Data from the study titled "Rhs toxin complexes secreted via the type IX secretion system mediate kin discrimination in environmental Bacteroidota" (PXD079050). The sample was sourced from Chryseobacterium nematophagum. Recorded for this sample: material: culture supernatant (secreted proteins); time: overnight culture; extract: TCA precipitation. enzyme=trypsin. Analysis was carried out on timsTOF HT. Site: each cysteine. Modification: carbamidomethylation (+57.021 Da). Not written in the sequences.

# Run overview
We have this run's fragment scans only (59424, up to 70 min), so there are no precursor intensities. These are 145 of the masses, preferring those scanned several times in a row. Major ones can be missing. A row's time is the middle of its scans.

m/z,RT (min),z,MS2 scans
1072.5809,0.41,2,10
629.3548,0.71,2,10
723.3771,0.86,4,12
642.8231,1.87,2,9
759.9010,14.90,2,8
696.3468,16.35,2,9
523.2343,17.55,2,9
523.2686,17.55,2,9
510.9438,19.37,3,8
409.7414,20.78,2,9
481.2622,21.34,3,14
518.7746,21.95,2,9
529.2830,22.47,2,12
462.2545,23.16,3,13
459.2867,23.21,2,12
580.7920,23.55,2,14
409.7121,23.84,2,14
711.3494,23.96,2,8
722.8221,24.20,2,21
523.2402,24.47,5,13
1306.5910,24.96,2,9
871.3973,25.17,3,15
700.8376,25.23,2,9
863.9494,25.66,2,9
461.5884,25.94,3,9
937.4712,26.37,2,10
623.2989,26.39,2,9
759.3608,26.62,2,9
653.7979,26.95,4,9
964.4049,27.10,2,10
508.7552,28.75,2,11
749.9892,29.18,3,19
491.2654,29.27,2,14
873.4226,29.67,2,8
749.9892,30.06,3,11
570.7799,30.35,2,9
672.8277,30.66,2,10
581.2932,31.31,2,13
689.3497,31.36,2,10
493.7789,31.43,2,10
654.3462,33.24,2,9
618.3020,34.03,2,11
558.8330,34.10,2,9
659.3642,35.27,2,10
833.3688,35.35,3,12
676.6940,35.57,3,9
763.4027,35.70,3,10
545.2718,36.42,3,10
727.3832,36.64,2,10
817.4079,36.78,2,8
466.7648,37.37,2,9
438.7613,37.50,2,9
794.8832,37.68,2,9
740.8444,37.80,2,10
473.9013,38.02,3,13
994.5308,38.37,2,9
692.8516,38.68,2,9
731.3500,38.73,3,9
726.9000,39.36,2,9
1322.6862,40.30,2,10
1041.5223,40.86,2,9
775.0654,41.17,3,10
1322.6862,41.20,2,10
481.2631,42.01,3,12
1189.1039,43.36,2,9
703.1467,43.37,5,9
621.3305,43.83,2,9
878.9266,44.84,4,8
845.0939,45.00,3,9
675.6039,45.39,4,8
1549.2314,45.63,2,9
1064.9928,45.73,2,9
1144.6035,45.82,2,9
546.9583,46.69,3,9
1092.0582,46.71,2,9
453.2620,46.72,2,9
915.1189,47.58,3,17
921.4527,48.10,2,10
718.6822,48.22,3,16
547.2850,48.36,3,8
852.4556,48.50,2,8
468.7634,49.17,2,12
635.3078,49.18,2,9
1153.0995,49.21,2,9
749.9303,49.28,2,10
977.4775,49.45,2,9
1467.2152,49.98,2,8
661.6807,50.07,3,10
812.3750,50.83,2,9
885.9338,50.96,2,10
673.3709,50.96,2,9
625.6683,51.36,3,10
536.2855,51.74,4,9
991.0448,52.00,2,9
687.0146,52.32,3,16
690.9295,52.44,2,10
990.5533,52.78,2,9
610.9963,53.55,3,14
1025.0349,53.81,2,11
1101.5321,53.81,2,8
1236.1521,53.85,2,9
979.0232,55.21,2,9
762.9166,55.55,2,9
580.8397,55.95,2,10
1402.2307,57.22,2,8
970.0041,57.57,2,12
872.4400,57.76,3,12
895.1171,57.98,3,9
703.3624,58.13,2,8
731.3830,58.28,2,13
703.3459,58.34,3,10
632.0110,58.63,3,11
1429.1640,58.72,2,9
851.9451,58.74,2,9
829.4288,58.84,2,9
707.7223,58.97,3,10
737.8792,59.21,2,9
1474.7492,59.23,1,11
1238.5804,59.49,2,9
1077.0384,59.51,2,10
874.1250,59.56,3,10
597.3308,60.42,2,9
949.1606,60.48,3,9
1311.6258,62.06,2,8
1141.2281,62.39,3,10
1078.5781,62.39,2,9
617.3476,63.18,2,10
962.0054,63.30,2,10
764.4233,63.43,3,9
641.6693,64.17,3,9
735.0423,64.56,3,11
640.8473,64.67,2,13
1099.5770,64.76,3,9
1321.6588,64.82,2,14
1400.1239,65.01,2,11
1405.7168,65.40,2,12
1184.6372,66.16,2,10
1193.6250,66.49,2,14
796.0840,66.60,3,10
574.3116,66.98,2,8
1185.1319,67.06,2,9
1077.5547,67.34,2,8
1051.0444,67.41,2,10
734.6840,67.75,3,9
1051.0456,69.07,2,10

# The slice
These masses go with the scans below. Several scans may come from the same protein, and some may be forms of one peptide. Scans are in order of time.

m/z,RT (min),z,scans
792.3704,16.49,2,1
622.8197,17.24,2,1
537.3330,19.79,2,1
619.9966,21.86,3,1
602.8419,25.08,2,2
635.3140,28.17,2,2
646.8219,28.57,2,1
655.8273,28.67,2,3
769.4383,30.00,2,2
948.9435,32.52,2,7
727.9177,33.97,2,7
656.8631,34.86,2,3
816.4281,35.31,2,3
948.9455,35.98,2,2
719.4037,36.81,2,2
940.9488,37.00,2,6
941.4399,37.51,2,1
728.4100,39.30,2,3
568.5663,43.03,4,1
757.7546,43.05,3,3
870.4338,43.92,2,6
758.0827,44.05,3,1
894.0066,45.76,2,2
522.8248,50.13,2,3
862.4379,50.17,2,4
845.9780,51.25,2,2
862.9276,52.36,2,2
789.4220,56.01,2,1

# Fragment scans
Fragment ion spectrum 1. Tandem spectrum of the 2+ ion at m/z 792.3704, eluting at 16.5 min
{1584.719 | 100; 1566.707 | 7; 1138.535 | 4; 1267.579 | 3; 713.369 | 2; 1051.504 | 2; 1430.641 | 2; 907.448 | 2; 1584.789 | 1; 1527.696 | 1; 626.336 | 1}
Ranked matches: unknown
Part of the spectrum fits: GPYESGSGHSSGLGHR, 2+, precursor 792.86. Ions: y6 626.336, y7 713.369, y9 907.448, y11 1051.504, y12 1138.535, y13 1267.579, y14 1430.641, y15 1527.696

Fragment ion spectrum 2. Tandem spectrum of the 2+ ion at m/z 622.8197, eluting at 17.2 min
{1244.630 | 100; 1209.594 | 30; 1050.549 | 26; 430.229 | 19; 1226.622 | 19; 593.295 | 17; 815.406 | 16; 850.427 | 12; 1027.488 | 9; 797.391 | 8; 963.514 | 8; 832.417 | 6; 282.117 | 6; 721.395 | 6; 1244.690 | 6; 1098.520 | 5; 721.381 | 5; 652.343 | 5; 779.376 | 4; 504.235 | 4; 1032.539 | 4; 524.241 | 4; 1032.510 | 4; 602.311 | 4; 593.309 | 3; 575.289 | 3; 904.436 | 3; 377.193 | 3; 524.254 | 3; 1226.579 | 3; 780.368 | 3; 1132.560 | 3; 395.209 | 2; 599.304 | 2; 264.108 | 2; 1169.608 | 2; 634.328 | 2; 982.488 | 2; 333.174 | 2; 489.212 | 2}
Ranked matches:
1) GHSLEKYPDAK (99%)
Source protein: Uncharacterized protein (D1632_06415, A0A3M7L953)
Marked peaks:
precursor	1244.630
y9	1050.549
y4	430.229
y5	593.295
b7	815.406
y7	850.427
b9	1027.488
b7-H2O	797.391
y8	963.514
y7-H2O	832.417
b3	282.117
b10	1098.520
y6	721.381
b6	652.343
y9-H2O	1032.539
b5	524.241
y5-H2O	575.289
b4-H2O	377.193
b4	395.209
b3-H2O	264.108
y10-H2O	1169.608
b6-H2O	634.328
y3	333.174

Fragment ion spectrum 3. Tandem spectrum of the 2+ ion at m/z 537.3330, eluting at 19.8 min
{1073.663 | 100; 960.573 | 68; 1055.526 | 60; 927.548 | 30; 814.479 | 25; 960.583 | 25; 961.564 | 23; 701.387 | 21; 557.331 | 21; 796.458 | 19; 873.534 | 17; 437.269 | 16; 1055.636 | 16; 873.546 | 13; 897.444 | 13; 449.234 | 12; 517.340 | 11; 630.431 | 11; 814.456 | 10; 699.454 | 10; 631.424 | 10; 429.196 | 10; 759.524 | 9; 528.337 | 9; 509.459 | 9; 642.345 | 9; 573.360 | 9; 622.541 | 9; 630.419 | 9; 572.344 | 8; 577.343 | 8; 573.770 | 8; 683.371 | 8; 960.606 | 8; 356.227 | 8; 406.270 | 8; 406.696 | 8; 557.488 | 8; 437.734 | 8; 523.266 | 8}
Ranked matches:
1) ISDKLKEIK (99%)
Source protein: DUF2911 domain-containing protein (D1632_09530, A0A3M7LCW6)
Marked peaks:
precursor	1073.663
y8	960.573
b8	927.548
b5	557.331
b7-H2O	796.458
y7++	437.269
y7	873.546
y4	517.340
b7	814.456
y5	630.419

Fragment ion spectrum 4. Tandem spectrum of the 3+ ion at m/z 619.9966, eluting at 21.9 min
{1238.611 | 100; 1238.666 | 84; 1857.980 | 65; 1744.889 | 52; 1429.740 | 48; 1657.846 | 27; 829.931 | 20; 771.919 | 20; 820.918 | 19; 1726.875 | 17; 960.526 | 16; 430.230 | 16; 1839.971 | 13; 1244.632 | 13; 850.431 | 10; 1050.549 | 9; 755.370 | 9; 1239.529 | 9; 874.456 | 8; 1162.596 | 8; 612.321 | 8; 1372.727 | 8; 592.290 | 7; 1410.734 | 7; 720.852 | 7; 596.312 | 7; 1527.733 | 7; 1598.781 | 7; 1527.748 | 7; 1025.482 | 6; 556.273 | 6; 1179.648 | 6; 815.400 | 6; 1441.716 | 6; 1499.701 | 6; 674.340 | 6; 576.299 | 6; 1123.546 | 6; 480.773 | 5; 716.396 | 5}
Against scan 2, the neutral mass is about 613.34 Da heavier. Shared peaks include that scan's y4, y7 and y9.
Ranked matches:
1) ISDIGKGHSLEKYPDAK (99%)
Source protein: Uncharacterized protein (D1632_06415, A0A3M7L953)
Marked peaks:
precursor	1857.980
y16	1744.889
y13	1429.740
y15	1657.846
y14++	771.919
b15++	820.918
y16-H2O	1726.875
y4	430.230
y11	1244.632
y7	850.431
y9	1050.549
y12	1372.727
b13-H2O	1410.734

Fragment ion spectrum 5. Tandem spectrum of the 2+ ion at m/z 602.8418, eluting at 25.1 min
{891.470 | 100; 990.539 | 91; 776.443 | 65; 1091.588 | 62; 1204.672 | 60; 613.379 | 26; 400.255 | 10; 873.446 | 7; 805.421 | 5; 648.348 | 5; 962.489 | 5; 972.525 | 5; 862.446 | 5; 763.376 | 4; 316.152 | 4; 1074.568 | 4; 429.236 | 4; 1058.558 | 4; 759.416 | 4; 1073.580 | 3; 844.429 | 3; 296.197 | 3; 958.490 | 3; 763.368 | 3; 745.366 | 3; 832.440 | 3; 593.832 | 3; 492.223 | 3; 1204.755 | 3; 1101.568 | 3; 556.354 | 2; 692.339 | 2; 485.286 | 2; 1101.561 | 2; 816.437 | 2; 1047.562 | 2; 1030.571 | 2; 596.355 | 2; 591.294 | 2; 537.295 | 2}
Ranked matches:
1) ITVDYGRPGVK (98%)
Source protein: DUF2911 domain-containing protein (D1632_09530, A0A3M7LCW6)
Marked peaks:
y8	891.470
y9	990.539
y7	776.443
y10	1091.588
precursor	1204.672
y6	613.379
y4	400.255
b7	805.421
y9-H2O	972.525
internal TVD	316.152
y10-NH3	1074.568
b4	429.236
b10	1058.558
y7-NH3	759.416
y10-H2O	1073.580
b3-H2O	296.197
precursor-H2O++	593.832
internal DYGR	492.223
y5	556.354
a10	1030.571
y6-NH3	596.355
y10-H2O++	537.295

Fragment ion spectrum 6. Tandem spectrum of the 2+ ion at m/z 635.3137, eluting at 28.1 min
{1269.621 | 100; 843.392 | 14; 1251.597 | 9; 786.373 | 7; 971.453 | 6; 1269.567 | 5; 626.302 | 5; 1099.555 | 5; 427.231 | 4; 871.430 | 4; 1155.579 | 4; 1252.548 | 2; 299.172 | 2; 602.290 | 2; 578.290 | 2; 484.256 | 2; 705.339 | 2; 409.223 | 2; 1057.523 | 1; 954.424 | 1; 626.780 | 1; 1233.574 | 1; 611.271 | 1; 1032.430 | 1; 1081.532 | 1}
Ranked matches: no peptide assigned

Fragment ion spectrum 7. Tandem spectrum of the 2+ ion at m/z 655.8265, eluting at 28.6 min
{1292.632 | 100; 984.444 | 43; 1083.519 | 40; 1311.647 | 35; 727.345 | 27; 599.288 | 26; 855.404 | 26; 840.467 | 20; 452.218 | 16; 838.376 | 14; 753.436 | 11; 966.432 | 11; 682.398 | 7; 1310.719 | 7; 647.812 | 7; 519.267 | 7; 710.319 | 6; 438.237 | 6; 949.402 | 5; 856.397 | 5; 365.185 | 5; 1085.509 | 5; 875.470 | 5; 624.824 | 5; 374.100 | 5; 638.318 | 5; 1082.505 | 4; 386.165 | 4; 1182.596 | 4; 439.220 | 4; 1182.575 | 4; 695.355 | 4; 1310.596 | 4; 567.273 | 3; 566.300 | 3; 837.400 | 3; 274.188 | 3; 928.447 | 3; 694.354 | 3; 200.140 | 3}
Ranked matches:
1) QVVEQQFSMSK (99%)
Source protein: DUF2911 domain-containing protein (D1632_09530, A0A3M7LCW6)
Marked peaks:
y8	984.444
y9	1083.519
y6	727.345
y5	599.288
y7	855.404
y4	452.218
y7-NH3	838.376
y8-H2O	966.432
y6-NH3	710.319
b4-H2O	438.237
y3	365.185
internal EQQ	386.165
b4-NH3	439.220
y10	1182.575
b5-NH3	567.273
b5-H2O	566.300
y7-H2O	837.400
b8-H2O	928.447
b6-H2O	694.354
a2	200.140

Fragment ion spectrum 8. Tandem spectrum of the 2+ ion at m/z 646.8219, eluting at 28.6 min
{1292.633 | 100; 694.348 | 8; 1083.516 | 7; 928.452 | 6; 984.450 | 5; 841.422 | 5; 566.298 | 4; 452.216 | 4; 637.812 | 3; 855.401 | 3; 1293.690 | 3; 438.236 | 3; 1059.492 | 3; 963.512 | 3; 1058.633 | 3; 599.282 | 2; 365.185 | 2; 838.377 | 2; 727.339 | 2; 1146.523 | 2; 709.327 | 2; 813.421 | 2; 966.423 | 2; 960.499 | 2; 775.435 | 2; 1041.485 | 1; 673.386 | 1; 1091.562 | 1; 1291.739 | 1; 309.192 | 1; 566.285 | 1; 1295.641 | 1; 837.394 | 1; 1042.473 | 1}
Ranked matches: no peptide assigned

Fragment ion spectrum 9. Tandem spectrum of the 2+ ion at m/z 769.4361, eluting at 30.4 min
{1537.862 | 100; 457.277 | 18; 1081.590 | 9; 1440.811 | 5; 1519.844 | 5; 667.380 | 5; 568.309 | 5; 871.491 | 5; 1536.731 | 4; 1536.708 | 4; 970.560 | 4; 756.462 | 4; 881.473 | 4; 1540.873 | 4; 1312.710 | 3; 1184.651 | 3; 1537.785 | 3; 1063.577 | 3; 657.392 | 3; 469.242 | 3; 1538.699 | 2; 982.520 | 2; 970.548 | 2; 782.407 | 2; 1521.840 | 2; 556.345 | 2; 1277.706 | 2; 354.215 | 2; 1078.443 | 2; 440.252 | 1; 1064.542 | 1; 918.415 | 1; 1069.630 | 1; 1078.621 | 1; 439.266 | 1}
Ranked matches:
1) PKQDVVDVTVPVNK (99%)
Source protein: DUF2911 domain-containing protein (D1632_09530, A0A3M7LCW6)
Marked peaks:
precursor	1537.862
y4	457.277
b10	1081.590
y13	1440.811
b6	667.380
b5	568.309
y8	871.491
y9	970.560
y7	756.462
b8	881.473
y12	1312.710
y11	1184.651
b10-H2O	1063.577
y6	657.392
b4	469.242
b9	982.520
b7	782.407
y5	556.345
b12	1277.706
b3	354.215
y4-NH3	440.252
y10	1069.630
y4-H2O	439.266

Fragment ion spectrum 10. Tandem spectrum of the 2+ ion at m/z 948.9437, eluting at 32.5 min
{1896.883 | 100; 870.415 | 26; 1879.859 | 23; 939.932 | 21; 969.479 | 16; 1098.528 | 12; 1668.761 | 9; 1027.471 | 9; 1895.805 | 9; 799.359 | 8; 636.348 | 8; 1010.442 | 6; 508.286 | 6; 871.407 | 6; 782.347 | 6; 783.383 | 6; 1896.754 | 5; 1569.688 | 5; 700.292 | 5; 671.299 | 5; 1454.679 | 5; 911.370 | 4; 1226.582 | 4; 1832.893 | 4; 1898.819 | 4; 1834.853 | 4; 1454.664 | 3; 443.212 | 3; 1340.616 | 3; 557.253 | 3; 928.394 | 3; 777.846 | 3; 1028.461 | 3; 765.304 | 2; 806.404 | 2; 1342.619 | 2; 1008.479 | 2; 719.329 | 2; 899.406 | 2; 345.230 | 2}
Ranked matches:
1) IDVDNNQEVSM[+15.9949]QYGIR (99%)
Source protein: Thioredoxin (trxA, A0A3M7L998)
Marked peaks:
precursor	1896.883
y7	870.415
precursor-H2O++	939.932
y8	969.479
y9	1098.528
y14	1668.761
b9	1027.471
b7	799.359
y5	636.348
b9-NH3	1010.442
y4	508.286
y6	783.383
y13	1569.688
b6	671.299
b8-NH3	911.370
y10	1226.582
y12	1454.664
b4	443.212
y11	1340.616
b5	557.253
b8	928.394
y12-NH3++	719.329
y3	345.230

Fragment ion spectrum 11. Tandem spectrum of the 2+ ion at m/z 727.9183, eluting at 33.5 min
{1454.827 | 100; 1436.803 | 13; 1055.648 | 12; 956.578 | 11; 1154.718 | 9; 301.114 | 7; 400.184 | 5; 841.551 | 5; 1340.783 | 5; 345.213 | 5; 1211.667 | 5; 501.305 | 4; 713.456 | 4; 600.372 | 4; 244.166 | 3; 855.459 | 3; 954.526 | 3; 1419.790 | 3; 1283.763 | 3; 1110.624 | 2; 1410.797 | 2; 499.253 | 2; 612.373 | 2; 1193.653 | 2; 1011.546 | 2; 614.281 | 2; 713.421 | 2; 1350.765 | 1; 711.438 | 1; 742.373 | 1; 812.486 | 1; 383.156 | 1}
Ranked matches:
1) NGEVVDKLVGVTPK (99%)
Source protein: Thioredoxin (trxA, A0A3M7L998)
Marked peaks:
precursor	1454.827
y10	1055.648
y9	956.578
y11	1154.718
b3	301.114
b4	400.184
y8	841.551
y13	1340.783
y3	345.213
b12	1211.667
y5	501.305
y7	713.456
y6	600.372
y2	244.166
b8	855.459
b9	954.526
y12	1283.763
b11	1110.624
b5	499.253
b12-H2O	1193.653
b10	1011.546
b6	614.281
b7	742.373
b4-NH3	383.156

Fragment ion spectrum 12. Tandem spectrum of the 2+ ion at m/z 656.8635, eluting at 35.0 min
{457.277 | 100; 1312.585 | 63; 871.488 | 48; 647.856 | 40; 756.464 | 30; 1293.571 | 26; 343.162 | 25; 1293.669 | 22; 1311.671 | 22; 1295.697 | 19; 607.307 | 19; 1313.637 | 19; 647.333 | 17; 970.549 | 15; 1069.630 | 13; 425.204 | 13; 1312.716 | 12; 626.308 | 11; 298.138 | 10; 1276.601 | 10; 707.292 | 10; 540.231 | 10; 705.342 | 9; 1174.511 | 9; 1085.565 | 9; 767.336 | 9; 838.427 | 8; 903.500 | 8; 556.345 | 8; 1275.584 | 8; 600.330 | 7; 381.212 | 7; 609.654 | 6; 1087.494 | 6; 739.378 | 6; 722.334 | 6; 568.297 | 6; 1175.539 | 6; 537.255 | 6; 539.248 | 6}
Relative to scan 9, this peptide measures about 225.15 Da lighter. The peaks in common include scan 9's y4, y5, y7, y8, y9 and y10. Shifted by that mass: that scan's b5 to 343.162 (b3 here).
Ranked matches:
1) QDVVDVTVPVNK (99%)
Source protein: DUF2911 domain-containing protein (D1632_09530, A0A3M7LCW6)
Marked peaks:
y4	457.277
y8	871.488
precursor-H2O++	647.856
y7	756.464
b3	343.162
y9	970.549
y10	1069.630
b4-NH3	425.204
precursor	1312.716
b5-NH3	540.231
b8-H2O	838.427
y5	556.345
b5-H2O	539.248

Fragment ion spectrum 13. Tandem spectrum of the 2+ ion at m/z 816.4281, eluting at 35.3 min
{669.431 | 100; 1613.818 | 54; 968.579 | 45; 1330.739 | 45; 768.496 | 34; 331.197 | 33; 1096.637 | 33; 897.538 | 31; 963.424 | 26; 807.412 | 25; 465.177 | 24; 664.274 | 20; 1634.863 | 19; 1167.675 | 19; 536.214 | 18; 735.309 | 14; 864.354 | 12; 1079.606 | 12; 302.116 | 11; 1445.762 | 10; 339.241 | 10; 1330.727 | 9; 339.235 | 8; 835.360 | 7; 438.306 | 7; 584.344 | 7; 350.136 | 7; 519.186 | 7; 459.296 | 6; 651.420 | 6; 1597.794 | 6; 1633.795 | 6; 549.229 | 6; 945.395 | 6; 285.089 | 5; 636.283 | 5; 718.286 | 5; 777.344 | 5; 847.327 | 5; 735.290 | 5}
Ranked matches:
1) WDYAQAEVPLKPSK (99%)
Source protein: DUF2911 domain-containing protein (D1632_09530, A0A3M7LCW6)
Marked peaks:
y6	669.431
y9	968.579
y12	1330.739
y7	768.496
y3	331.197
y10	1096.637
y8	897.538
b8	963.424
b3	465.177
b5	664.274
y11	1167.675
b4	536.214
b6	735.309
b7	864.354
y10-NH3	1079.606
b2	302.116
y13	1445.762
internal PLK	339.241
internal VPLK	438.306
y11++	584.344
internal DYA	350.136
y4	459.296
y6-H2O	651.420
a5	636.283
b6-NH3	718.286
b7-NH3	847.327

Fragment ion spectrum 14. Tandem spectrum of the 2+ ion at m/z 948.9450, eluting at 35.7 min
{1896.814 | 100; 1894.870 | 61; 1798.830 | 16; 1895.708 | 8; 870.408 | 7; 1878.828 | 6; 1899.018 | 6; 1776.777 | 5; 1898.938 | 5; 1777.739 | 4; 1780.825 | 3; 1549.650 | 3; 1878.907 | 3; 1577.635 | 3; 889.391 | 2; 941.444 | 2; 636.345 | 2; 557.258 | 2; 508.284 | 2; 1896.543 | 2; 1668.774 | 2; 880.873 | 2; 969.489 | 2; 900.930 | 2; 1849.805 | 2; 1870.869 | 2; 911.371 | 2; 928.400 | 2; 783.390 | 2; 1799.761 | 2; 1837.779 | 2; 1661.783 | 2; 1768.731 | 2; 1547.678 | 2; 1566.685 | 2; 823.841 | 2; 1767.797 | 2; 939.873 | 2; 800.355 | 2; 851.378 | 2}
Same precursor as scan 10, but 3 min later. Shared peaks include that scan's b5, b8, y4, y5, y6, y7, y8 and y14.
Ranked matches:
1) IDVDNNQEVSM[+15.9949]QYGIR (90%)
Source protein: Thioredoxin (trxA, A0A3M7L998)
Marked peaks:
y7	870.408
y5	636.345
b5	557.258
y4	508.284
y14	1668.774
y8	969.489
b8-NH3	911.371
b8	928.400
y6	783.390

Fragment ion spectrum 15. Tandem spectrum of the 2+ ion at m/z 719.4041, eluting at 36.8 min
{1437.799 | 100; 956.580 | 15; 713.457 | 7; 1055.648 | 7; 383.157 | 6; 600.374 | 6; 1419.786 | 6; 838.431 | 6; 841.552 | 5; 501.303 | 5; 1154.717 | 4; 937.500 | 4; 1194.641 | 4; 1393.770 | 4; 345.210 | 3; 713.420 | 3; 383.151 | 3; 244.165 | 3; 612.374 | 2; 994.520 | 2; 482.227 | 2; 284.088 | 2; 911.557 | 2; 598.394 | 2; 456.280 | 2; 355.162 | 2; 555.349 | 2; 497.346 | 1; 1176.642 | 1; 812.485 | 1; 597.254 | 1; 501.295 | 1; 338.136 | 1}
Relative to scan 11, the neutral mass is about 17.03 Da lighter. Recurring here: scan 11's y3, y5, y6, y7, y8, y9, y10 and y11. Moved by the same mass: scan 11's b3 to 284.088, b4 to 383.157, b5 to 482.227, b6 to 597.254, b8 to 838.431.
Ranked matches:
1) N[-17.0265]GEVVDKLVGVTPK (70%)
Source protein: Thioredoxin (trxA, A0A3M7L998), if the peptide is right
Marked peaks:
precursor	1437.799
y9	956.580
y7	713.457
y10	1055.648
b4	383.157
y6	600.374
b8	838.431
y8	841.552
y5	501.303
y11	1154.717
b9	937.500
b12	1194.641
y3	345.210
y2	244.165
b10	994.520
b5	482.227
b3	284.088
internal VDKL	456.280
a4	355.162
b6	597.254

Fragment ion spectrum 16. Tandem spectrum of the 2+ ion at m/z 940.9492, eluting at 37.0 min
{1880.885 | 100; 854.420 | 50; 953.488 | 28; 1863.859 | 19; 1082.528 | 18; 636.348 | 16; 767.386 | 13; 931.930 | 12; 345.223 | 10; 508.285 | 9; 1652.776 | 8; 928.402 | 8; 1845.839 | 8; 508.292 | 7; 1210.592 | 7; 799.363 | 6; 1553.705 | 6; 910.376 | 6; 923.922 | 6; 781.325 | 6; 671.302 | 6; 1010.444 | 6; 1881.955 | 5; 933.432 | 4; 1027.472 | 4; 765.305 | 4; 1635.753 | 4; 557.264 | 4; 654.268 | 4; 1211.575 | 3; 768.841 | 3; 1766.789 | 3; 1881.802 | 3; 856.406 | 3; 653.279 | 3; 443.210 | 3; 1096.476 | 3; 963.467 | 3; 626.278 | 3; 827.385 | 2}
Relative to scan 10, the neutral mass is about 15.99 Da lighter. Recurring here: scan 10's b5, b6, b7, b8, b9, y3, y4 and y5. Moved by the same mass: scan 10's y6 to 767.386, y7 to 854.420, y8 to 953.488, y9 to 1082.528, y10 to 1210.592.
Ranked matches:
1) IDVDNNQEVSMQYGIR (99%)
Source protein: Thioredoxin (trxA, A0A3M7L998)
Marked peaks:
precursor	1880.885
y7	854.420
y8	953.488
y9	1082.528
y5	636.348
y6	767.386
precursor-H2O++	931.930
y3	345.223
y4	508.285
y14	1652.776
b8	928.402
y10	1210.592
b7	799.363
y13	1553.705
b6	671.302
b9-NH3	1010.444
b9	1027.472
y14-NH3	1635.753
b5	557.264
b6-NH3	654.268
y13-NH3++	768.841
b4	443.210

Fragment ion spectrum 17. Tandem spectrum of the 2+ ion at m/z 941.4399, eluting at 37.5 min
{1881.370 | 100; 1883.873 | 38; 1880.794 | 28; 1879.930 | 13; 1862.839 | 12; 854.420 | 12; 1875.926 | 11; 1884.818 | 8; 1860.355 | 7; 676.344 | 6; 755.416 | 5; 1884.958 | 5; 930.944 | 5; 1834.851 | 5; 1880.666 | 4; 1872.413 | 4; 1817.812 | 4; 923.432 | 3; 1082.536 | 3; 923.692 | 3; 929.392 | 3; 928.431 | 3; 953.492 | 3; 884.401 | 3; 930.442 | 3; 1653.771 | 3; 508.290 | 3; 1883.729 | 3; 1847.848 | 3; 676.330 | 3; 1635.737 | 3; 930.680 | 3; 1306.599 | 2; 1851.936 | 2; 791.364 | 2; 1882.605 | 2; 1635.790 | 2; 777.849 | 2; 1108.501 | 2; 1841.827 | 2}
Ranked matches:
1) IDVDNNQ[+0.9840]EVSMQYGIR (35%)
2) IDVDN[+0.9840]NQEVSMQYGIR (35%)
3) IDVDNN[+0.9840]QEVSMQYGIR (20%)
Too few site-determining ions to place the modification firmly.
Source protein: Thioredoxin (trxA, A0A3M7L998)
Marked peaks (first sequence):
y7	854.420
y9	1082.536
b8	929.392
y8	953.492
y14	1653.771
y4	508.290
y14-H2O	1635.737
y13++	777.849

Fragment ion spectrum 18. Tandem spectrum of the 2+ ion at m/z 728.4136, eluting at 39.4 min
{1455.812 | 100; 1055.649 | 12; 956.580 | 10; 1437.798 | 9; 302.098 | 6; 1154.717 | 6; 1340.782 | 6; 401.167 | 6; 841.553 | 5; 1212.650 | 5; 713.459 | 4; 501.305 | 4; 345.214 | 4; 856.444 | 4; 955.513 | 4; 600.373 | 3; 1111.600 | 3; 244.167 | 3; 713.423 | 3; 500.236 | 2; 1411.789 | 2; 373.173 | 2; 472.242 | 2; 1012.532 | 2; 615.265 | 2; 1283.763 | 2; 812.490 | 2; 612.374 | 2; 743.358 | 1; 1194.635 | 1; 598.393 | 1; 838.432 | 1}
Relative to scan 11, the neutral mass is about 0.99 Da heavier. The peaks in common include scan 11's y6, y7, y8, y9, y10, y11, y12 and y13. Shifted by that mass: scan 11's b3 to 302.098, b4 to 401.167, b5 to 500.236, b6 to 615.265, b7 to 743.358.
Ranked matches:
1) N[+0.9840]GEVVDKLVGVTPK (99%)
Source protein: Thioredoxin (trxA, A0A3M7L998)
Marked peaks:
precursor	1455.812
y10	1055.649
y9	956.580
b3	302.098
y11	1154.717
y13	1340.782
b4	401.167
y8	841.553
b12	1212.650
y7	713.459
y5	501.305
y3	345.214
b8	856.444
b9	955.513
y6	600.373
b11	1111.600
y2	244.167
b5	500.236
a4	373.173
a5	472.242
b10	1012.532
b6	615.265
y12	1283.763
b7	743.358
b12-H2O	1194.635
b8-H2O	838.432

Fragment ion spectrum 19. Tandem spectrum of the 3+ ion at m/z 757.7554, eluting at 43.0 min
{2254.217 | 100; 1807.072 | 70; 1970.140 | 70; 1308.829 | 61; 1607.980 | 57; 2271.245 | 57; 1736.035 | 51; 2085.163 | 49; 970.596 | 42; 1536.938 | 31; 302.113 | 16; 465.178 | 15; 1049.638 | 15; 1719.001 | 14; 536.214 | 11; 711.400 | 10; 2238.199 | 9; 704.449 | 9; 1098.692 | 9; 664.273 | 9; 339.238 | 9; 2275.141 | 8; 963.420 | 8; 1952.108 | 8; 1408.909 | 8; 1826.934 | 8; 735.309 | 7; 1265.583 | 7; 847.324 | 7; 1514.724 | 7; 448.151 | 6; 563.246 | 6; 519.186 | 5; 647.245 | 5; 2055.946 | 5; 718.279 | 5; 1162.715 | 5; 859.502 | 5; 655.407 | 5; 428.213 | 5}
Compared with scan 13, the neutral mass is about 639.40 Da heavier. Recurring here: that scan's b2, b3, b4, b5, b6 and b8. Moved by the same mass: scan 13's y3 to 970.596 (y9 here), y4 to 1098.692 (y10 here), y6 to 1308.829 (y12 here), y8 to 1536.938 (y14 here), y9 to 1607.980 (y15 here).
Ranked matches:
1) WDYAQAEVPLKPSKLDAVIK (99%)
Source protein: DUF2911 domain-containing protein (D1632_09530, A0A3M7LCW6)
Marked peaks:
y17	1807.072
y18	1970.140
y12	1308.829
y15	1607.980
precursor	2271.245
y16	1736.035
y19	2085.163
y9	970.596
y14	1536.938
b2	302.113
b3	465.178
y16-NH3	1719.001
b4	536.214
y13++	704.449
y10	1098.692
b5	664.273
internal PLK	339.238
b8	963.420
y18-H2O	1952.108
b6	735.309
b7-NH3	847.324
b5-NH3	647.245
b6-NH3	718.279
internal QAEV	428.213

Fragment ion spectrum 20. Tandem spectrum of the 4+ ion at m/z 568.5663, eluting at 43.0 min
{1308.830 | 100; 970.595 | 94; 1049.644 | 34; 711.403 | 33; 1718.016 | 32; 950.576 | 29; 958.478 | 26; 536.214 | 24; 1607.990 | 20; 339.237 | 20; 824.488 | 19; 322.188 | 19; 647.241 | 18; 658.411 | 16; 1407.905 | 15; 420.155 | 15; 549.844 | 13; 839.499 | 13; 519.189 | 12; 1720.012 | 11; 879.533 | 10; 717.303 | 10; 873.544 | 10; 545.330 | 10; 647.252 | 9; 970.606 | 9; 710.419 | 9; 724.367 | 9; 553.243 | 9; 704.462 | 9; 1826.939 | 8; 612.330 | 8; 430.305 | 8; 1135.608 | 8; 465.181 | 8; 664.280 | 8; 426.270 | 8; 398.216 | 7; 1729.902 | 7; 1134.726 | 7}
Same neutral mass as scan 19, at another charge and at about the same time. Recurring here: that scan's b3, b4, b5, y9, y12, y13++ and y15.
Ranked matches:
1) WDYAQAEVPLKPSKLDAVIK (99%)
Source protein: DUF2911 domain-containing protein (D1632_09530, A0A3M7LCW6)
Marked peaks:
y12	1308.830
y9	970.595
y16-H2O	1718.016
b4	536.214
y15	1607.990
b5-NH3	647.241
y6	658.411
y13	1407.905
y10++	549.844
b6-H2O	717.303
y8	873.544
y5	545.330
y13++	704.462
y4	430.305
b3	465.181
b5	664.280
internal LKPS	426.270

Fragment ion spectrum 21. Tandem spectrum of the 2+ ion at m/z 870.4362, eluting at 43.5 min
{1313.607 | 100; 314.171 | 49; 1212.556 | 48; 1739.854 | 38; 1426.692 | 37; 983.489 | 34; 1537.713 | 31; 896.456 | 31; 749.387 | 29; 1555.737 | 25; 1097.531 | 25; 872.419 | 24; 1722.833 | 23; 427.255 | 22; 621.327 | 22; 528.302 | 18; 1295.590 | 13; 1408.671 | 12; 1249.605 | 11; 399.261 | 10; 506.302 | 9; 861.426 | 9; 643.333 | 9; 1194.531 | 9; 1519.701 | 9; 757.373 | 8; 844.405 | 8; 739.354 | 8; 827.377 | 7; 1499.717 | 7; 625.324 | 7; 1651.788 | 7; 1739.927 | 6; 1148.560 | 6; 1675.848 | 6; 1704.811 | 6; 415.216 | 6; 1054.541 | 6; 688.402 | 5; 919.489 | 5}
Ranked matches:
1) ALEITDNSFQDM[+15.9949]VLK (99%)
Source protein: Thioredoxin (trxA, A0A3M7L998)
Marked peaks:
y11	1313.607
b3	314.171
y10	1212.556
precursor	1739.854
y12	1426.692
y8	983.489
y13-H2O	1537.713
y7	896.456
y6	749.387
y13	1555.737
y9	1097.531
b4	427.255
y5	621.327
b5	528.302
y11-H2O	1295.590
y12-H2O	1408.671
y11-CH4SO	1249.605
a4	399.261
y4	506.302
precursor-H2O++	861.426
b6	643.333
b7	757.373
b8	844.405
b8-NH3	827.377
b6-H2O	625.324
y14-NH3	1651.788
y10-CH4SO	1148.560
y8-CH4SO	919.489

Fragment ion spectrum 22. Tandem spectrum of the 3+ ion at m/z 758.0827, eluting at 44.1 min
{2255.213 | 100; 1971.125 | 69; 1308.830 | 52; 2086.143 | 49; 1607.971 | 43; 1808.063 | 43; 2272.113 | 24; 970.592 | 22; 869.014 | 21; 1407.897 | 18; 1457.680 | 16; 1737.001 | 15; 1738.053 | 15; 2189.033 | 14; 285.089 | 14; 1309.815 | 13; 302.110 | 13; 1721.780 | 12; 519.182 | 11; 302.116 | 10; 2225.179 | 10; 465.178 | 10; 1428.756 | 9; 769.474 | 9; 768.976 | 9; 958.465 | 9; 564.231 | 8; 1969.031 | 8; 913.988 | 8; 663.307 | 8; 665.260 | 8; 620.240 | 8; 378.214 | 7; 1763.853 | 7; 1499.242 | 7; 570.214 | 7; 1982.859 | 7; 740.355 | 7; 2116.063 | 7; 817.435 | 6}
Compared with scan 19, the neutral mass is about 0.98 Da heavier. Recurring here: scan 19's b2, b3, y9, y12 and y15. Shifted by that mass: that scan's b5 to 665.260, y16 to 1737.001, y17 to 1808.063, y18 to 1971.125, y19 to 2086.143.
Ranked matches:
1) WDYAQ[+0.9840]AEVPLKPSKLDAVIK (90%)
Source protein: DUF2911 domain-containing protein (D1632_09530, A0A3M7LCW6)
Marked peaks:
y18	1971.125
y12	1308.830
y19	2086.143
y15	1607.971
y17	1808.063
y9	970.592
y16++	869.014
y13	1407.897
y16	1737.001
b2	302.116
b3	465.178
y7-NH3	769.474
y14++	768.976
b5	665.260

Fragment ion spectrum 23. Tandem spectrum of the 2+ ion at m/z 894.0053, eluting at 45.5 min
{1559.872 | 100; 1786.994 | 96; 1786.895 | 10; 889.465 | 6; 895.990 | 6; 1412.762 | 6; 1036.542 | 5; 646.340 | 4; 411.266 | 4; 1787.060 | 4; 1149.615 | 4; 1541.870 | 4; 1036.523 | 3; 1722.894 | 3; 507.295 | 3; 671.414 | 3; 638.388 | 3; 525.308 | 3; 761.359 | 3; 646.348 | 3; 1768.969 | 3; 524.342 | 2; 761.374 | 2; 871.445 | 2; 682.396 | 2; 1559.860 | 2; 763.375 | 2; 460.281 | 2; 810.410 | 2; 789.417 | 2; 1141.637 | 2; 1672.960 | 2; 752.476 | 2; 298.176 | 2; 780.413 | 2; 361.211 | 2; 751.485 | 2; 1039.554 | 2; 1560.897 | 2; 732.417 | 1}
Ranked matches:
1) NIPTVLIFKN[+0.9840]GEVVDK (99%)
Source protein: Thioredoxin (trxA, A0A3M7L998)
Marked peaks:
y14	1559.872
precursor	1786.994
y8	889.465
y6	646.340
y10	1149.615
y14-H2O	1541.870
y9	1036.523
b5-H2O	507.295
internal PTVLIF	671.414
b6	638.388
b5	525.308
internal PTVLI	524.342
y7	761.374
y8-H2O	871.445
y4	460.281
y15	1672.960
internal PTV	298.176
y3	361.211
b7	751.485

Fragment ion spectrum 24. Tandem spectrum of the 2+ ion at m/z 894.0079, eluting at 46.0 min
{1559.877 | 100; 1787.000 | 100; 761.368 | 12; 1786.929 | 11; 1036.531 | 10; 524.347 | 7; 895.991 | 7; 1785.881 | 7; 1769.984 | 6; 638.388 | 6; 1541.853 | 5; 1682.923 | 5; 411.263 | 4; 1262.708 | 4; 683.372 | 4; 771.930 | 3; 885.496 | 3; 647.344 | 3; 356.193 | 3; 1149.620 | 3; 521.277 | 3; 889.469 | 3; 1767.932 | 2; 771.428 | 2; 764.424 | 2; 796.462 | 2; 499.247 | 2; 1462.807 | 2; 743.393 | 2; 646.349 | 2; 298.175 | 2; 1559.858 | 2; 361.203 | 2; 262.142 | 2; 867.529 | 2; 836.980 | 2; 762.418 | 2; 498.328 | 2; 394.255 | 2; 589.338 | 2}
The same precursor as scan 23. Recurring here: that scan's b6, y3, y6, y7, y8, y9, y10 and y14.
Ranked matches:
1) NIPTVLIFKN[+0.9840]GEVVDK (98%)
Source protein: Thioredoxin (trxA, A0A3M7L998)
Marked peaks:
y14	1559.877
precursor	1787.000
y7	761.368
y9	1036.531
internal PTVLI	524.347
b6	638.388
y14-H2O	1541.853
internal IPTV	411.263
y11	1262.708
y14-NH3++	771.930
precursor-NH3++	885.496
y10	1149.620
y8	889.469
y14-H2O++	771.428
y13	1462.807
y6	646.349
internal PTV	298.175
y3	361.203
y2	262.142
y15++	836.980

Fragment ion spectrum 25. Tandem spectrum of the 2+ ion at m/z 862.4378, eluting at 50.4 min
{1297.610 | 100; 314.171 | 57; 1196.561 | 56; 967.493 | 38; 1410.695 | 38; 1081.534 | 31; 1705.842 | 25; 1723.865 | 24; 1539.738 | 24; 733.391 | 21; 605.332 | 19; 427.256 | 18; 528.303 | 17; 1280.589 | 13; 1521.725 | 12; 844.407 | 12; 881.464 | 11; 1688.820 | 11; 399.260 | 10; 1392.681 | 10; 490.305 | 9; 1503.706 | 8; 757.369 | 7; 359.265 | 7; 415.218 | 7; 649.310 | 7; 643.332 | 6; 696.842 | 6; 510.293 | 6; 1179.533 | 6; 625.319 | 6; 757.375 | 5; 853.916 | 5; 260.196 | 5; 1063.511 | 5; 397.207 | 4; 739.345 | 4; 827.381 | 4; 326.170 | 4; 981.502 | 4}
Compared with scan 21, this peptide measures about 16.00 Da lighter. Shared peaks include that scan's b3, b4, b5, b6, b7 and b8. Moved by the same mass: that scan's y4 to 490.305, y5 to 605.332, y6 to 733.391, y8 to 967.493, y9 to 1081.534.
Ranked matches:
1) ALEITDNSFQDMVLK (99%)
Source protein: Thioredoxin (trxA, A0A3M7L998)
Marked peaks:
y11	1297.610
b3	314.171
y10	1196.561
y8	967.493
y12	1410.695
y9	1081.534
precursor	1723.865
y13	1539.738
y6	733.391
y5	605.332
b4	427.256
b5	528.303
y11-NH3	1280.589
y13-H2O	1521.725
b8	844.407
a4	399.260
y12-H2O	1392.681
y4	490.305
y3	359.265
y11++	649.310
b6	643.332
y12-H2O++	696.842
b5-H2O	510.293
y10-NH3	1179.533
b6-H2O	625.319
b7	757.375
precursor-NH3++	853.916
y2	260.196
b8-NH3	827.381

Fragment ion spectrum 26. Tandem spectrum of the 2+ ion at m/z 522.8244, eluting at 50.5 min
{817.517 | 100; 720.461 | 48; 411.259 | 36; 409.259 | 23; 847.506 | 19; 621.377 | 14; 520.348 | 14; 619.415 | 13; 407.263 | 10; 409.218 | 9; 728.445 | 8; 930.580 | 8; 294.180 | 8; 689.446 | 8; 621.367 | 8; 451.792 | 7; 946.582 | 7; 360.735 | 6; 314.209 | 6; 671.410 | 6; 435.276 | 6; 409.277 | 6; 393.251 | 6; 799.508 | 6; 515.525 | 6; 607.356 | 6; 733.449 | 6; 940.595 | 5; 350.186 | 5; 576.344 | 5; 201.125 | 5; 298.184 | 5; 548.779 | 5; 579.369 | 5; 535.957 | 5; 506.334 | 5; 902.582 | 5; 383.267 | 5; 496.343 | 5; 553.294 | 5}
Against scan 24, this peptide measures about 742.37 Da lighter. Moved by the same mass: scan 24's y10 to 407.263 (y3 here), y11 to 520.348 (y4 here), y14 to 817.517 (y7 here).
Ranked matches:
1) NIPTVLIFK (99%)
Source protein: Thioredoxin (trxA, A0A3M7L998)
Marked peaks:
y7	817.517
y6	720.461
internal IPTV	411.259
y7++	409.259
y4	520.348
y5	619.415
y3	407.263
y2	294.180
y6++	360.735
internal TVL	314.209
internal PTVLIF	671.410
y7-H2O	799.508

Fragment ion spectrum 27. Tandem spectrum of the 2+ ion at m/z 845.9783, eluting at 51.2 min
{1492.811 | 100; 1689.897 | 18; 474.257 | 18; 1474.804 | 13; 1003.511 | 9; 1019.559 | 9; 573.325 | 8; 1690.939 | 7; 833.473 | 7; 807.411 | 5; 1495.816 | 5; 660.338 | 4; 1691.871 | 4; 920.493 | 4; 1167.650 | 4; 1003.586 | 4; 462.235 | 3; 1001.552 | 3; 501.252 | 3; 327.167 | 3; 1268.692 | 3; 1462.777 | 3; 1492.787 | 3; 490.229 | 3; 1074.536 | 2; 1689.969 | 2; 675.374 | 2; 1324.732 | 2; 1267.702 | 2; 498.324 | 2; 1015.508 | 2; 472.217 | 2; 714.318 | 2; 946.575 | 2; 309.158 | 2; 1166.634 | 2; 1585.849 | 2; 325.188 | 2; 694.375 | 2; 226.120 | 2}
Ranked matches:
1) VVPAGTYGLFIVPTEK (99%)
Source protein: DUF2911 domain-containing protein (D1632_09530, A0A3M7LCW6)
Marked peaks:
y14	1492.811
y4	474.257
y14-H2O	1474.804
y5	573.325
precursor	1690.939
y7	833.473
y9	1003.586
internal PAGT	327.167
internal PAGTY	490.229
y12	1324.732
y11	1267.702
y8	946.575
y10	1166.634
internal VPAG	325.188
internal PAG	226.120

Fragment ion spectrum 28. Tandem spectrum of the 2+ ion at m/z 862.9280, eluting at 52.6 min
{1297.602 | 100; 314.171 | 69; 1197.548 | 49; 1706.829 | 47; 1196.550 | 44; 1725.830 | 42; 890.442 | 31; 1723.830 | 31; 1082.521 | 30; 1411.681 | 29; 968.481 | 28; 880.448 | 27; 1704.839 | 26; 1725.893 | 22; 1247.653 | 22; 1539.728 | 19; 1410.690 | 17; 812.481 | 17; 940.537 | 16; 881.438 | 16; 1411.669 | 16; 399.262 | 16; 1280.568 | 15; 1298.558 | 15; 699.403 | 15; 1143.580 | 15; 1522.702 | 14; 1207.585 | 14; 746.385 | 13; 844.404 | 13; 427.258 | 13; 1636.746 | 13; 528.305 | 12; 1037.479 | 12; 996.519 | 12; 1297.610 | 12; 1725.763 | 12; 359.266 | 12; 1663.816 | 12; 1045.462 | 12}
Compared with scan 25, this peptide measures about 0.98 Da heavier. Recurring here: scan 25's b3, b4, b5, b8 and y3. Shifted by that mass: that scan's y8 to 968.481, y9 to 1082.521, y10 to 1197.548, y12 to 1411.681.
Ranked matches:
1) ALEITDNSFQ[+0.9840]DMVLK (90%)
Source protein: Thioredoxin (trxA, A0A3M7L998)
Marked peaks:
b3	314.171
y10	1197.548
y9	1082.521
y12	1411.681
y8	968.481
y7	881.438
a4	399.262
y13-H2O	1522.702
b8	844.404
b4	427.258
b5	528.305
y3	359.266

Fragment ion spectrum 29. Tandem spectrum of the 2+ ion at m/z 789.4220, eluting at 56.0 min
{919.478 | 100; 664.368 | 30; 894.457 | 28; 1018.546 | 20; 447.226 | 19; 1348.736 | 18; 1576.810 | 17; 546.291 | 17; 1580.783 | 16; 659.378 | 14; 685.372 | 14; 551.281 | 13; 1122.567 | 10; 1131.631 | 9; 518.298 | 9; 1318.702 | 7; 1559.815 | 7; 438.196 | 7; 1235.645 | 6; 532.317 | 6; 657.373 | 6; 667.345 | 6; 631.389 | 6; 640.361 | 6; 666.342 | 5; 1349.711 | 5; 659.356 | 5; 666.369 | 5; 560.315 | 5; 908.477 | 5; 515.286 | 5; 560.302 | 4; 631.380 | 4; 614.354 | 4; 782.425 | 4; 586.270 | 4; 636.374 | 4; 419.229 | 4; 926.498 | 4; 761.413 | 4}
Ranked matches:
1) IFGELVPYGQIWR (90%)
Source protein: DUF2911 domain-containing protein (D1632_09530, A0A3M7LCW6)
Marked peaks:
b8	919.478
y8	1018.546
b4	447.226
b6	659.378
y9	1131.631
y5	659.356
b5	560.302
a6	631.380
a4	419.229

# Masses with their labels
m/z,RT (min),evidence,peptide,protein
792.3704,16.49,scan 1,unknown,-
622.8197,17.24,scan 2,GHSLEKYPDAK,Uncharacterized protein (A0A3M7L953)
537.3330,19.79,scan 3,ISDKLKEIK,DUF2911 domain-containing protein (A0A3M7LCW6)
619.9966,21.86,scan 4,ISDIGKGHSLEKYPDAK,Uncharacterized protein (A0A3M7L953)
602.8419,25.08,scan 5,ITVDYGRPGVK,DUF2911 domain-containing protein (A0A3M7LCW6)
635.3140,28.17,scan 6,unknown,-
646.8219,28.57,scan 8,unknown,-
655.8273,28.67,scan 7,QVVEQQFSMSK,DUF2911 domain-containing protein (A0A3M7LCW6)
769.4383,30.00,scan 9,PKQDVVDVTVPVNK,DUF2911 domain-containing protein (A0A3M7LCW6)
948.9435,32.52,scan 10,IDVDNNQEVSM[+15.9949]QYGIR,trxA
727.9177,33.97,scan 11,NGEVVDKLVGVTPK,trxA
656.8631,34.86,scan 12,QDVVDVTVPVNK,DUF2911 domain-containing protein (A0A3M7LCW6)
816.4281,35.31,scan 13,WDYAQAEVPLKPSK,DUF2911 domain-containing protein (A0A3M7LCW6)
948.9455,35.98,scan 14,IDVDNNQEVSM[+15.9949]QYGIR,trxA
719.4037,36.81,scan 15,N[-17.0265]GEVVDKLVGVTPK (uncertain),"trxA, if the peptide is right"
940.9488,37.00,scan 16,IDVDNNQEVSMQYGIR,trxA
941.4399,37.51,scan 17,IDVDNNQ[+0.9840]EVSMQYGIR (site uncertain),trxA
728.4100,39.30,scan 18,N[+0.9840]GEVVDKLVGVTPK,trxA
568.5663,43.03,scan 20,WDYAQAEVPLKPSKLDAVIK,DUF2911 domain-containing protein (A0A3M7LCW6)
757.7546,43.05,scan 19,WDYAQAEVPLKPSKLDAVIK,DUF2911 domain-containing protein (A0A3M7LCW6)
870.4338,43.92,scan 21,ALEITDNSFQDM[+15.9949]VLK,trxA
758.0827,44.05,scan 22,WDYAQ[+0.9840]AEVPLKPSKLDAVIK,DUF2911 domain-containing protein (A0A3M7LCW6)
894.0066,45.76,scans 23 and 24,NIPTVLIFKN[+0.9840]GEVVDK,trxA
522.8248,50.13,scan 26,NIPTVLIFK,trxA
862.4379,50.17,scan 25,ALEITDNSFQDMVLK,trxA
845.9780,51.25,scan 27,VVPAGTYGLFIVPTEK,DUF2911 domain-containing protein (A0A3M7LCW6)
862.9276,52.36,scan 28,ALEITDNSFQ[+0.9840]DMVLK,trxA
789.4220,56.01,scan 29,IFGELVPYGQIWR,DUF2911 domain-containing protein (A0A3M7LCW6)

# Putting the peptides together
- Scans 2 and 4: 2 peptides of Uncharacterized protein (D1632_06415, A0A3M7L953). These scans cover residues 78-94 of its 145 residues.
- Scans 3, 5, 7, 9, 12, 13, 19, 20, 22, 27 and 29: 9 peptides of DUF2911 domain-containing protein (D1632_09530, A0A3M7LCW6). These scans cover residues 30-51, 55-67, 88-103, 123-136 and 162-190 of its 201 residues.
- Scans 10, 11, 14, 16, 17, 18, 21, 23, 24, 25, 26 and 28: 5 peptides of Thioredoxin (trxA, A0A3M7L998). These scans cover residues 2-16 and 56-94 of its 105 residues. Scan 15 may belong here too.